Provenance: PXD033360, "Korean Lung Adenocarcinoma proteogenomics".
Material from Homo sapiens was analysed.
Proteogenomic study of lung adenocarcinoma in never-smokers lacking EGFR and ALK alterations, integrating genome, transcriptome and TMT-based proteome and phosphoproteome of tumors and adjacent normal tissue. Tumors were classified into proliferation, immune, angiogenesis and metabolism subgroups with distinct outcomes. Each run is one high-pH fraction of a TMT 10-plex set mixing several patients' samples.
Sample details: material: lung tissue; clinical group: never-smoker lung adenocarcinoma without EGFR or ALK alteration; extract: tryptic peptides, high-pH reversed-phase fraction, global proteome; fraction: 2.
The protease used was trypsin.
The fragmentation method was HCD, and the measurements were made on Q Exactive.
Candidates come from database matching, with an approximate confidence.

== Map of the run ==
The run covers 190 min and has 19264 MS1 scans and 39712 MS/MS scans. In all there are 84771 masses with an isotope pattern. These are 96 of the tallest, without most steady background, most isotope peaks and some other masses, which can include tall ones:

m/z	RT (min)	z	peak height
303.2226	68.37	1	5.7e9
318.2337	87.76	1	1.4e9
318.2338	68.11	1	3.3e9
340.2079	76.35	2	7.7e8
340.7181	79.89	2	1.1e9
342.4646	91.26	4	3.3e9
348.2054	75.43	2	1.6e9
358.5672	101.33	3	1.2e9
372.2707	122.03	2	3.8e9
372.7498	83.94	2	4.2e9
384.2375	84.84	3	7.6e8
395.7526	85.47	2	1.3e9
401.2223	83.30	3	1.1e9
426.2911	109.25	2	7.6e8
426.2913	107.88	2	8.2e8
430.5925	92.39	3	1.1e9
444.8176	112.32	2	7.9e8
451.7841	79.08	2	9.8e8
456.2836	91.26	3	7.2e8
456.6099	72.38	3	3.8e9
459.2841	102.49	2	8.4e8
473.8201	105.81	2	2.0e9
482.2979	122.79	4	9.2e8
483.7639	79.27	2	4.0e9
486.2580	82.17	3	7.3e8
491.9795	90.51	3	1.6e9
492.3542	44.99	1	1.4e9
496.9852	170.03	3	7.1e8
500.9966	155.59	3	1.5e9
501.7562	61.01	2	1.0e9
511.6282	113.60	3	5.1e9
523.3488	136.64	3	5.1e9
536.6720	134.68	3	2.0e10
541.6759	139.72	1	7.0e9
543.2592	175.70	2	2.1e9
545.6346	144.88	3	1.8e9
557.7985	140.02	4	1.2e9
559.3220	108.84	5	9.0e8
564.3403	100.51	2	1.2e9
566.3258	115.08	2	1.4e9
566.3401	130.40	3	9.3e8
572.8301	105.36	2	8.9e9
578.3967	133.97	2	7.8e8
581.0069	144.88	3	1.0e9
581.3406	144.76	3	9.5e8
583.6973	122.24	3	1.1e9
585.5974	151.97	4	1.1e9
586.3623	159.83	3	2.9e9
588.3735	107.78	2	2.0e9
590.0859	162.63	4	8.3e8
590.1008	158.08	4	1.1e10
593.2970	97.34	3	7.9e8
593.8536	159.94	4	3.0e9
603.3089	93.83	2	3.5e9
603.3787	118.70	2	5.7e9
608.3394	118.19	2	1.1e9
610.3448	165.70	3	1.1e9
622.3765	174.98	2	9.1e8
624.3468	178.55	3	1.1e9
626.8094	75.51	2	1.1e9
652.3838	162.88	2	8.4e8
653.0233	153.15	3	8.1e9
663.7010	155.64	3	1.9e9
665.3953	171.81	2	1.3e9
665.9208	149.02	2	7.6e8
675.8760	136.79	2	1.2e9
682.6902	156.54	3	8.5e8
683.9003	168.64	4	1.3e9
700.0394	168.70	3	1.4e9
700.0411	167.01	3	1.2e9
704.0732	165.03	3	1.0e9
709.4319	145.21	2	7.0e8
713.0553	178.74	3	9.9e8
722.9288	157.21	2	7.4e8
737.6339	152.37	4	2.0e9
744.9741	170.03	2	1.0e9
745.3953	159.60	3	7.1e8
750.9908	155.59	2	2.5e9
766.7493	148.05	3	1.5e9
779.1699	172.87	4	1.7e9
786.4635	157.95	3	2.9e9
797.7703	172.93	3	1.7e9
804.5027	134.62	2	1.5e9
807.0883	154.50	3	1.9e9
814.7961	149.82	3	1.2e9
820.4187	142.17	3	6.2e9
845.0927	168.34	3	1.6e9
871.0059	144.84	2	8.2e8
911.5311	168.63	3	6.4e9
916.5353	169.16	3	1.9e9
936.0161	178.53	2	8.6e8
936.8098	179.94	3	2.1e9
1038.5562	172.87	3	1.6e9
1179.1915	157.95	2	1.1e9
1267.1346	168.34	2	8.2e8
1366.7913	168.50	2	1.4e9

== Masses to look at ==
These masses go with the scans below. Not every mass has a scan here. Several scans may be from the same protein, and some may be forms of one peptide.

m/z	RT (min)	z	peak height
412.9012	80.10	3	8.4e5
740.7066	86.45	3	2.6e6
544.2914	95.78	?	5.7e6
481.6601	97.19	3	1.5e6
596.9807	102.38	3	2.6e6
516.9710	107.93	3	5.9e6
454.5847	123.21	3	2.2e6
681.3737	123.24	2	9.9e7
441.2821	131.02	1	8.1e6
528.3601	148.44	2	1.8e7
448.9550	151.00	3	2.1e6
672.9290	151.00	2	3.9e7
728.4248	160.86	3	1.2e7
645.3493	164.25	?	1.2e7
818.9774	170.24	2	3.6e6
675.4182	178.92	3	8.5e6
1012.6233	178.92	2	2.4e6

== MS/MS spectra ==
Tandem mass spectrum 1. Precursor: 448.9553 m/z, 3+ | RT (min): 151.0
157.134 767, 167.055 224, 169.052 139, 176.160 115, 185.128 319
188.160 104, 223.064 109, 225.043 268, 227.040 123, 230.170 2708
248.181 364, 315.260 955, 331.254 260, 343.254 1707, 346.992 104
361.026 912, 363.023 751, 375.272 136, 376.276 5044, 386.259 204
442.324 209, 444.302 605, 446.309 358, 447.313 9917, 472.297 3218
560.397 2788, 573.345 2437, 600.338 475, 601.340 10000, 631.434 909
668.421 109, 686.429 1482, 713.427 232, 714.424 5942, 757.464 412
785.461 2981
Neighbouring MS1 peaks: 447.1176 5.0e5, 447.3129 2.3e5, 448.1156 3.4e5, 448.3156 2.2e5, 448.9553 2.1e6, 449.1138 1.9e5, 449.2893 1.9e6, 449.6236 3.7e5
What each peak is:
mz,ion
376.276,y1
447.313,y2
560.397,y3
631.434,y4
343.254,b1
472.297,b2
601.340,b3
714.424,b4
785.461,b5
315.260,a1
444.302,a2
573.345,a3
686.429,a4
757.464,a5
157.134,int LA-28
185.128,int LA
230.170,intact tag
Top hit: (tmt)-IEELAIAK(tmt)
Chance of being right: 0.60
Could also be: (tmt)-IEELALAK(tmt) (0.35)
Mass alone cannot separate the I and L versions.
Protein: RUN and FYVE domain-containing protein 2 (RUFY2, Q8WXA3) (or a close relative)

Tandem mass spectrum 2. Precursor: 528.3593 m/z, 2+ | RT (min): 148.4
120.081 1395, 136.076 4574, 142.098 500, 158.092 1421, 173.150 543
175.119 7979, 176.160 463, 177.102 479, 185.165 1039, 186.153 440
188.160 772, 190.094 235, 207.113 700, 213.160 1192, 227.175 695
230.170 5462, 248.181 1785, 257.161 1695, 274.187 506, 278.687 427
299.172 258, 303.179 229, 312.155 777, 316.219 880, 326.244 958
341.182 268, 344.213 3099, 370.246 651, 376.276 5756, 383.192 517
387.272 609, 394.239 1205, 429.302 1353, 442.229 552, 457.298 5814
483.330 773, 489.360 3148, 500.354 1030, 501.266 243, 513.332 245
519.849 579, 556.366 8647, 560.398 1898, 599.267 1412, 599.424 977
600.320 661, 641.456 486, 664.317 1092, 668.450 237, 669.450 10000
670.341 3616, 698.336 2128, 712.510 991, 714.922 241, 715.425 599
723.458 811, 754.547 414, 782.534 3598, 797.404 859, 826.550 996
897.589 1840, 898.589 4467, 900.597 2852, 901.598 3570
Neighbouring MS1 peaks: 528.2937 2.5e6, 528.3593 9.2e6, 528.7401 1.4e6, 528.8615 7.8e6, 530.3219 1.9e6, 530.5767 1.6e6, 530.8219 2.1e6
What each peak is:
mz,ion
175.119,y1
274.187,y2
387.272,y3
500.354,y4
599.424,y5
712.510,y6
344.213,b1
457.298,b2
556.366,b3
669.450,b4
782.534,b5
158.092,y1-17
257.161,y2-17
370.246,y3-17
483.330,y4-17
316.219,a1
429.302,a2
641.456,a4
519.849,precursor-17^2+
185.165,int LV-28
213.160,int LV
227.175,int LL
326.244,int LVL
230.170,intact tag
Top hit: (tmt)-NLVLLVR
Chance of being right: 0.99
Protein: Large ribosomal subunit protein mL46 (MRPL46, Q9H2W6)

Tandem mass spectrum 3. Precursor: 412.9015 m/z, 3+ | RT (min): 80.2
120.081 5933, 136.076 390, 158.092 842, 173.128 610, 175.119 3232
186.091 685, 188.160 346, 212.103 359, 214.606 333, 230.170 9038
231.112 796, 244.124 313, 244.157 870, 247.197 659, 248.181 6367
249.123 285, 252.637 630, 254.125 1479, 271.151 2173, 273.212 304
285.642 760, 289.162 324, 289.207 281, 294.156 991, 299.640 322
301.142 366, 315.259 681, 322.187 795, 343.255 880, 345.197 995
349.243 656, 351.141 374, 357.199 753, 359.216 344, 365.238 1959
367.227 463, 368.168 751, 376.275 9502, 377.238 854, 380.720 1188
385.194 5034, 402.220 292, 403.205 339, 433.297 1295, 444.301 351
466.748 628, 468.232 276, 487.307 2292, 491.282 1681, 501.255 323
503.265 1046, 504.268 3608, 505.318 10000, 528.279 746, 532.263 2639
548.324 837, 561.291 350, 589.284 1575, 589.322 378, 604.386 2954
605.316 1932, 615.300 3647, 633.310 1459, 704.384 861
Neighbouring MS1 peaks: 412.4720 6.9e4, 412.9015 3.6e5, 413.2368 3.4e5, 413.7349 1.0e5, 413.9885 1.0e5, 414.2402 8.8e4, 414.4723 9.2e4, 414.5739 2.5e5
What each peak is:
mz,ion
376.275,y1
505.318,y2
604.386,y3
271.151,b2
385.194,b3
532.263,b4
633.310,b5
487.307,y2-18
244.157,y2-18^2+
254.125,b2-17
368.168,b3-17
615.300,b5-18
357.199,a3
504.268,a4
605.316,a5
231.112,int FT-18
249.123,int FT
120.081,F immonium
230.170,intact tag
Top hit: NRNFTVEK(tmt)
Chance of being right: 0.99
Protein: Vinculin (VCL, P18206)

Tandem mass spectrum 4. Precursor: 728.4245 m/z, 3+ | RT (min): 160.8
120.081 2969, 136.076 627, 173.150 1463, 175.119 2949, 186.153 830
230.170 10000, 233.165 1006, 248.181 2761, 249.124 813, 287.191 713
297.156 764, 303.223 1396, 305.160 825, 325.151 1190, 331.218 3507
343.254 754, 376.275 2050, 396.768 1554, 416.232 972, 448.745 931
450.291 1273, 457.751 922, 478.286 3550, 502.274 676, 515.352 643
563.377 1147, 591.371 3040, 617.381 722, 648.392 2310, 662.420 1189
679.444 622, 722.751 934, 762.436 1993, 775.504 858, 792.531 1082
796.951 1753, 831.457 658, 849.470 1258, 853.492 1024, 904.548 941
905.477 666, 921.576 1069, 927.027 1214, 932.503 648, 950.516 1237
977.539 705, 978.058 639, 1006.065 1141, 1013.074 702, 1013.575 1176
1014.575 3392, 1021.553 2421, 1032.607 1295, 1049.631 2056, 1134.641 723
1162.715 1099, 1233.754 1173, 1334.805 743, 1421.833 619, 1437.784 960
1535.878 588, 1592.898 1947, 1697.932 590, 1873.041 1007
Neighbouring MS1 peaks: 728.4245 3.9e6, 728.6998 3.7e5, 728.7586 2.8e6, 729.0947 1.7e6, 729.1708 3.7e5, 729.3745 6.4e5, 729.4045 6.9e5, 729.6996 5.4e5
What each peak is:
mz,ion
175.119,y1
679.444,y3
792.531,y4
396.768,y4^2+
921.576,y5
1049.631,y6
1162.715,y7
1233.754,y8
617.381,y8^2+
1334.805,y9
1421.833,y10
1535.878,y11
1592.898,y12
796.951,y12^2+
853.492,y13^2+
927.027,y14^2+
331.218,b1
478.286,b2
591.371,b3
648.392,b4
762.436,b5
849.470,b6
950.516,b7
1021.553,b8
1134.641,b9
515.352,y2-17
662.420,y3-17
775.504,y4-17
904.548,y5-17
1032.607,y6-17
831.457,b6-18
932.503,b7-18
303.223,a1
450.291,a2
563.377,a3
722.751,precursor-17^3+
120.081,F immonium
230.170,intact tag
Top hit: (tmt)-TFIGNSTAIQELFK(tmt)R
Chance of being right: 0.99
Protein: Tubulin beta chain (TUBB, P07437) (or a close relative)

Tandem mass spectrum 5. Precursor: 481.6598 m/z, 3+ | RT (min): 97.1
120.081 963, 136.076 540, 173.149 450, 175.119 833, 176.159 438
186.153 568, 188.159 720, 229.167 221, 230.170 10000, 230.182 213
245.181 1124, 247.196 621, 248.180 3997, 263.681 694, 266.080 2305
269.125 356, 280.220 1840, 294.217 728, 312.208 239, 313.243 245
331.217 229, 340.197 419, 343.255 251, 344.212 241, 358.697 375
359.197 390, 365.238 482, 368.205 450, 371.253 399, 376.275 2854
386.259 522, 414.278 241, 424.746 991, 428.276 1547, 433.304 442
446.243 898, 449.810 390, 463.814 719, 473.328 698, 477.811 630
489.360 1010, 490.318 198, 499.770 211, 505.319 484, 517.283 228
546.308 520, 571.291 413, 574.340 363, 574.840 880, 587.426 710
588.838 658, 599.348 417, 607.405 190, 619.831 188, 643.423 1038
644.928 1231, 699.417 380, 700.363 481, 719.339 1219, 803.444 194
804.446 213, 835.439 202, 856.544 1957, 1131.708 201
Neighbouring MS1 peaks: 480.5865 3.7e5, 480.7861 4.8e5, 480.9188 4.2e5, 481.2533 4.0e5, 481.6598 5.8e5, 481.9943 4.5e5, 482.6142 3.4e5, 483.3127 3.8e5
What each peak is:
mz,ion
376.275,y1
489.360,y2
245.181,y2^2+
856.544,y6
587.426,b1
294.217,b1^2+
371.253,b3^2+
428.276,b4^2+
477.811,b5^2+
269.125,int PGN
230.170,intact tag
Top hit: (tmt)-K(tmt)PGNVLK(tmt)
Chance of being right: 0.90
Protein: Neuropilin-1 (NRP1, O14786)

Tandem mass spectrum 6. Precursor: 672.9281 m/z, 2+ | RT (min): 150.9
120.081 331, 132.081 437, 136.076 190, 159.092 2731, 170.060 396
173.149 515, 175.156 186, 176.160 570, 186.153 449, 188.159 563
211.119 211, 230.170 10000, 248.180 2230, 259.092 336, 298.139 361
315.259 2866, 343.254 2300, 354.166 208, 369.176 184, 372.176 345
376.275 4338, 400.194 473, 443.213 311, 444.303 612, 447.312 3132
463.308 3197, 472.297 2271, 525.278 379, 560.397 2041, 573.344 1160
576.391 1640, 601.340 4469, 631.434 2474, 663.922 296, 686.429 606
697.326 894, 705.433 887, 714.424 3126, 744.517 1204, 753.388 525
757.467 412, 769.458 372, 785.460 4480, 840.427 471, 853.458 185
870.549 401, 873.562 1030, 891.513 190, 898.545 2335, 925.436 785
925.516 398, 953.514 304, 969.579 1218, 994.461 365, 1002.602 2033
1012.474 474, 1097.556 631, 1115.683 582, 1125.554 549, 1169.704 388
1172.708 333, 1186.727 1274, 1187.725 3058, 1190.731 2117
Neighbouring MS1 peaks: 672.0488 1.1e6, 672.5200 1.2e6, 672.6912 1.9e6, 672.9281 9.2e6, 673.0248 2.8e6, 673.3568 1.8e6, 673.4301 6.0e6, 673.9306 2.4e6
What each peak is:
mz,ion
376.275,y1
447.312,y2
560.397,y3
631.434,y4
744.517,y5
873.562,y6
1002.602,y7
343.254,b1
472.297,b2
601.340,b3
714.424,b4
785.460,b5
898.545,b6
969.579,b7
315.259,a1
444.303,a2
573.344,a3
686.429,a4
757.467,a5
870.549,a6
663.922,precursor-18^2+
259.092,int EE
354.166,int EEL-18
372.176,int EEL
443.213,int EELA
230.170,intact tag
Top hit: (tmt)-IEELAIAK(tmt)
Chance of being right: 0.60
Could also be: (tmt)-IEELALAK(tmt) (0.35)
Mass alone cannot separate the I and L versions.
Protein: RUN and FYVE domain-containing protein 2 (RUFY2, Q8WXA3) (or a close relative)

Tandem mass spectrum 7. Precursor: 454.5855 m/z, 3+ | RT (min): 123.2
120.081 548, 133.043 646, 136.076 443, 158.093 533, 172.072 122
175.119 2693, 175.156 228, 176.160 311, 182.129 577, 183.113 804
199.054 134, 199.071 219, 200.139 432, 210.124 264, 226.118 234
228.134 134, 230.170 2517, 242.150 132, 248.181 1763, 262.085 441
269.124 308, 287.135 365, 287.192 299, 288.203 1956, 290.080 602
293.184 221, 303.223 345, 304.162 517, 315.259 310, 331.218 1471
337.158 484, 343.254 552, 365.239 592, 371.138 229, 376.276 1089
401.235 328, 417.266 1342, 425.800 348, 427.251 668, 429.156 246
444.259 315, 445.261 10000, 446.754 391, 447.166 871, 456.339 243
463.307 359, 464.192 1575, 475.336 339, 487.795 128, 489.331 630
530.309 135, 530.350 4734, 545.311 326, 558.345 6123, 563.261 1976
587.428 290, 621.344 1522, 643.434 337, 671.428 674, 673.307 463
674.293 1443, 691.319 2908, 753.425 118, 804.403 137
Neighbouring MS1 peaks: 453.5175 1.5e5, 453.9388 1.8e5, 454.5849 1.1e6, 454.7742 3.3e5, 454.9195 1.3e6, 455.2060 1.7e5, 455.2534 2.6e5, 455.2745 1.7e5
What each peak is:
mz,ion
175.119,y1
304.162,y2
464.192,y3
563.261,y4
691.319,y5
804.403,y6
331.218,b1
445.261,b2
558.345,b3
671.428,b4
158.093,y1-17
287.135,y2-17
447.166,y3-17
673.307,y5-18
674.293,y5-17
337.158,y5-18^2+
427.251,b2-18
303.223,a1
417.266,a2
530.350,a3
643.434,a4
200.139,int NL-28
228.134,int NL
242.150,int LQ
262.085,int C(cam)E-28
290.080,int C(cam)E
133.043,C(cam) immonium
230.170,intact tag
Top hit: (tmt)-TNLLQVC(cam)ER
Chance of being right: 0.99
Protein: Vinculin (VCL, P18206)

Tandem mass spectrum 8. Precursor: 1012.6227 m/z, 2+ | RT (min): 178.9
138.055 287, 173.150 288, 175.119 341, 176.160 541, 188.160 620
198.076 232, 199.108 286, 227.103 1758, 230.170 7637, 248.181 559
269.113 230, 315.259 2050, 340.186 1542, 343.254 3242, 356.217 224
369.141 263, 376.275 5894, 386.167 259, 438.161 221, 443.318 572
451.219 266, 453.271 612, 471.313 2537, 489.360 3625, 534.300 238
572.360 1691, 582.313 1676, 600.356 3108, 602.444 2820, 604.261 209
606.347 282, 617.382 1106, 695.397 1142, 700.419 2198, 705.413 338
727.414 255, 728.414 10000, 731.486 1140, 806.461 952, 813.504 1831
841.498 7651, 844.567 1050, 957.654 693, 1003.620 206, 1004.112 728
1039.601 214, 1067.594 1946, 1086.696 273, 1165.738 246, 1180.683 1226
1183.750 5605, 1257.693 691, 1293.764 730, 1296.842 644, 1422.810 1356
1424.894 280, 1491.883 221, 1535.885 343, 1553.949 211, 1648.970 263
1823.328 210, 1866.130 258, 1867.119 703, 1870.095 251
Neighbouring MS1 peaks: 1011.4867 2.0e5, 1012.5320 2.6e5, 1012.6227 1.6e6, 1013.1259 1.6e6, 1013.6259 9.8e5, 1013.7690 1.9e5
What each peak is:
mz,ion
376.275,y1
489.360,y2
602.444,y3
731.486,y4
844.567,y5
957.654,y6
1086.696,y7
1183.750,y8
1296.842,y9
1424.894,y10
1553.949,y11
343.254,b1
471.313,b2
600.356,b3
728.414,b4
841.498,b5
1067.594,b7
1180.683,b8
1293.764,b9
1422.810,b10
1535.885,b11
1648.970,b12
1165.738,y8-18
315.259,a1
443.318,a2
572.360,a3
700.419,a4
813.504,a5
1039.601,a7
1003.620,precursor-18^2+
1004.112,precursor-17^2+
199.108,int PE-28
227.103,int PE
340.186,int LPE
356.217,int ELL
386.167,int QEQ
453.271,int LPEL
582.313,int PELLE
695.397,int PELLEI
230.170,intact tag
Top hit: (tmt)-LQEQLPELLEIIK(tmt)
Chance of being right: 0.99
Protein: Conserved oligomeric Golgi complex subunit 2 (COG2, Q14746)

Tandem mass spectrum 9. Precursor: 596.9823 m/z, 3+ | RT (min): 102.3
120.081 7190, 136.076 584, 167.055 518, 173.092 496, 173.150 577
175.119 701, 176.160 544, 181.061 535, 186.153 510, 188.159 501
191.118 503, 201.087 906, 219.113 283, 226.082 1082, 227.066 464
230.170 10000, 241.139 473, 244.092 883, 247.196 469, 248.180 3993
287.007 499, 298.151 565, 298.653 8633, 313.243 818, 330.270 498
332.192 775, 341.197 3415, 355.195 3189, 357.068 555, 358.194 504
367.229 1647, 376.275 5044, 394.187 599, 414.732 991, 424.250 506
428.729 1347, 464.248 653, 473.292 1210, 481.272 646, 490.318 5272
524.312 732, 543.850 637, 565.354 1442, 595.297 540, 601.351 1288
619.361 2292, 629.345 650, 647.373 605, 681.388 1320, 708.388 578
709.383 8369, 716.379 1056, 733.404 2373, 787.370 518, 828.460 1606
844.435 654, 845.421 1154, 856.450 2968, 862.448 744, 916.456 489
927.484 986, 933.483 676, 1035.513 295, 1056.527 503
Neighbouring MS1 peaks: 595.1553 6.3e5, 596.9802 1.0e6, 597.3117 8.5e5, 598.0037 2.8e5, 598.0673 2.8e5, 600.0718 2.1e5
What each peak is:
mz,ion
376.275,y1
490.318,y2
619.361,y3
733.404,y4
862.448,y5
933.483,y6
367.229,b1
424.250,b2
481.272,b3
241.139,b3^2+
298.653,b4^2+
709.383,b5
355.195,b5^2+
856.450,b6
428.729,b6^2+
927.484,b7
464.248,b7^2+
1056.527,b8
473.292,y2-17
601.351,y3-18
716.379,y4-17
844.435,y5-18
845.421,y5-17
916.456,y6-17
681.388,a5
828.460,a6
173.092,int AE-28
191.118,int FA-28
201.087,int AE
219.113,int FA
226.082,int EN-18
244.092,int EN
120.081,F immonium
230.170,intact tag
Top hit: (tmt)-HGGDLFAENENK(tmt)
Chance of being right: 0.99
Protein: Ankyrin repeat and IBR domain-containing protein 1 (ANKIB1, Q9P2G1)

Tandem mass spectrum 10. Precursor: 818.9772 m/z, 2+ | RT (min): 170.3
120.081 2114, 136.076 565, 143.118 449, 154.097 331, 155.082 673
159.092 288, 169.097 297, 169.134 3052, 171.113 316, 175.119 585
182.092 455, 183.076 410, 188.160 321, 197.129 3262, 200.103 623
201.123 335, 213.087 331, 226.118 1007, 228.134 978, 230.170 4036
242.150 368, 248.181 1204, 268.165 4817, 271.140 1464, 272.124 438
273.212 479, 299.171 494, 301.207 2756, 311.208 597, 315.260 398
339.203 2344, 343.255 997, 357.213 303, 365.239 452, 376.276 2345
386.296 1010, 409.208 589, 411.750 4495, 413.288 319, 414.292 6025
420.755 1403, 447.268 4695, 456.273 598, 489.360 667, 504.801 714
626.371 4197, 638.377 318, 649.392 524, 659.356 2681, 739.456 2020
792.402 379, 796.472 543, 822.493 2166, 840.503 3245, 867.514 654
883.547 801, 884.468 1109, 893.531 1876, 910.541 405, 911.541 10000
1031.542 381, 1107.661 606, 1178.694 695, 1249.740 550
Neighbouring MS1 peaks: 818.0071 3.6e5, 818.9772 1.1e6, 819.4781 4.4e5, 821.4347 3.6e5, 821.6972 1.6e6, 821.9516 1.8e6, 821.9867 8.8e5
What each peak is:
mz,ion
301.207,b1
414.292,b2
626.371,b4
739.456,b5
840.503,b6
911.541,b7
1107.661,b9
1178.694,b10
1249.740,b11
271.140,y3-18
272.124,y3-17
822.493,b6-18
893.531,b7-18
273.212,a1
386.296,a2
883.547,a7
242.150,int VAA
268.165,int APV
299.171,int AVQ
339.203,int APVA
230.170,intact tag
Top hit: (tmt)-AIPDLTAPVAAVQAA
Chance of being right: 0.99
Protein: Vinculin (VCL, P18206)

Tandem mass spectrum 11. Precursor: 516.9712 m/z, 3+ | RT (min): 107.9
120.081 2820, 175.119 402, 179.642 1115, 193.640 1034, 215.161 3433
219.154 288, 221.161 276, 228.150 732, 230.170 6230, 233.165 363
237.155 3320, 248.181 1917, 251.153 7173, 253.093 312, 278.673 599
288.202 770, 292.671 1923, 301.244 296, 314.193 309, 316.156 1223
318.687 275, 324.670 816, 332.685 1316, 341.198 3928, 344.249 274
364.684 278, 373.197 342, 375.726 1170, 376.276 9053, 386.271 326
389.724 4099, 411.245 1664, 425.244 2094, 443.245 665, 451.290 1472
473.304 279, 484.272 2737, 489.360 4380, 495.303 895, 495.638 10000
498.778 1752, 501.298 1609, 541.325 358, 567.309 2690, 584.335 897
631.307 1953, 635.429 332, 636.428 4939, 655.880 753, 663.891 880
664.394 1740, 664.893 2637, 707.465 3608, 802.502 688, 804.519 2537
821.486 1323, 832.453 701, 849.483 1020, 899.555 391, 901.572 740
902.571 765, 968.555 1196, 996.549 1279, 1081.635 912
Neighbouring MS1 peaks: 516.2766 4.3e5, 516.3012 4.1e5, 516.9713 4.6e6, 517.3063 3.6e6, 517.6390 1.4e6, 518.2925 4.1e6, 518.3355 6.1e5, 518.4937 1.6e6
What each peak is:
mz,ion
376.276,y1
489.360,y2
636.428,y3
707.465,y4
804.519,y5
901.572,y6
451.290,y6^2+
386.271,b1
193.640,b1^2+
501.298,b2
251.153,b2^2+
324.670,b3^2+
373.197,b4^2+
484.272,b2-17
584.335,b3-64
631.307,b3-17
316.156,b3-17^2+
364.684,b4-17^2+
849.483,b6-64
996.549,b7-64
473.304,a2
495.638,precursor-64^3+
120.081,F immonium
230.170,intact tag
902.571,y6 isotope
Top hit: (tmt)-RDM(ox)PPAFIK(tmt)
Chance of being right: 0.99
Protein: Vinculin (VCL, P18206)

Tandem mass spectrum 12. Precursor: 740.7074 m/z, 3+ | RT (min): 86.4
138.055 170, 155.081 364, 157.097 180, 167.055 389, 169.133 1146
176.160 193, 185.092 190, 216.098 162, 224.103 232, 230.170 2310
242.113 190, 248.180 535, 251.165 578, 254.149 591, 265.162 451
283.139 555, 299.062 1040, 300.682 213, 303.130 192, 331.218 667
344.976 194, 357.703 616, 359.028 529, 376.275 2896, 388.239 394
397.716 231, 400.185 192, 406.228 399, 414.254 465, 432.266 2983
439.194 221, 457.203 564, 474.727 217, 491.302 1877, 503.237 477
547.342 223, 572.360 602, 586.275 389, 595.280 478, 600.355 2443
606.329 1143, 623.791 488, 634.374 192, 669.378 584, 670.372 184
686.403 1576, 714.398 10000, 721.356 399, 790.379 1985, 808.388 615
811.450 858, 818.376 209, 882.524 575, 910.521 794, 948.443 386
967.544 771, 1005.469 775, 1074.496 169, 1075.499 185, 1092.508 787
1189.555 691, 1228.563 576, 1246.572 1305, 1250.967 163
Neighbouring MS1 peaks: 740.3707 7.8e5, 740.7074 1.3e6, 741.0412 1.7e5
What each peak is:
mz,ion
376.275,y1
491.302,y2
606.329,y3
721.356,y4
808.388,y5
331.218,b1
432.266,b2
600.355,b4
714.398,b5
811.450,b6
910.521,b7
967.544,b8
790.379,y5-18
948.443,y7-64
1005.469,y8-64
1189.555,y10-64
1246.572,y11-64
414.254,b2-18
572.360,a4
686.403,a5
882.524,a7
155.081,int GP
157.097,int VG
185.092,int PS
224.103,int GPS-18
242.113,int GPS
254.149,int PVG
283.139,int PAN
230.170,intact tag
Top hit: (tmt)-TTPANPVGPSGGM(ox)SDDDK(tmt)
Chance of being right: 0.75
Could also be: (tmt)-TTPANPVGP(ox)SGGMSDDDK(tmt) (0.15)
These differ only in where the modification sits.
Protein: Conserved oligomeric Golgi complex subunit 2 (COG2, Q14746)

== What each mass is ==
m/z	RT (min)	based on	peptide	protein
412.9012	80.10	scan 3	NRNFTVEK(tmt)	VCL
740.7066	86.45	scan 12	(tmt)-TTPANPVGPSGGM(ox)SDDDK(tmt) (site uncertain)	COG2
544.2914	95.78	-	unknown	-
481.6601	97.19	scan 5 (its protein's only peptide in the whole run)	(tmt)-K(tmt)PGNVLK(tmt)	NRP1 (rests on one peptide)
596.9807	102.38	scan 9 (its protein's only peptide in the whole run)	(tmt)-HGGDLFAENENK(tmt)	ANKIB1 (rests on one peptide)
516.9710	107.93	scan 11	(tmt)-RDM(ox)PPAFIK(tmt)	VCL
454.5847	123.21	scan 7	(tmt)-TNLLQVC(cam)ER	VCL
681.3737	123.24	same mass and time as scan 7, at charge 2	(tmt)-TNLLQVC(cam)ER	VCL
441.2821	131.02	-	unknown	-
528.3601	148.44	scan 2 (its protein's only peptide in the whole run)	(tmt)-NLVLLVR	MRPL46 (rests on one peptide)
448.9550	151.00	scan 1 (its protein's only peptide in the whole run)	(tmt)-IEELAIAK(tmt) (I or L uncertain)	RUFY2 (or a close relative) (rests on one peptide)
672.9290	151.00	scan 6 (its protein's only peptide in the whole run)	(tmt)-IEELAIAK(tmt) (I or L uncertain)	RUFY2 (or a close relative) (rests on one peptide)
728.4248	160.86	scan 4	(tmt)-TFIGNSTAIQELFK(tmt)R	TUBB (or a close relative)
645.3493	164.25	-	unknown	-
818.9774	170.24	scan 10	(tmt)-AIPDLTAPVAAVQAA	VCL
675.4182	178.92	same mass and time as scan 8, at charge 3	(tmt)-LQEQLPELLEIIK(tmt)	COG2
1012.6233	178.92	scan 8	(tmt)-LQEQLPELLEIIK(tmt)	COG2

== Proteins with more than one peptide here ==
- Scans 3, 7, 10 and 11: 4 peptides of Vinculin (VCL, P18206). These scans cover residues 36-50, 72-80, 229-236 and 1047-1055 of its 1134 residues.
- Scans 8 and 12: 2 peptides of Conserved oligomeric Golgi complex subunit 2 (COG2, Q14746). These scans cover residues 523-535 and 673-690 of its 738 residues.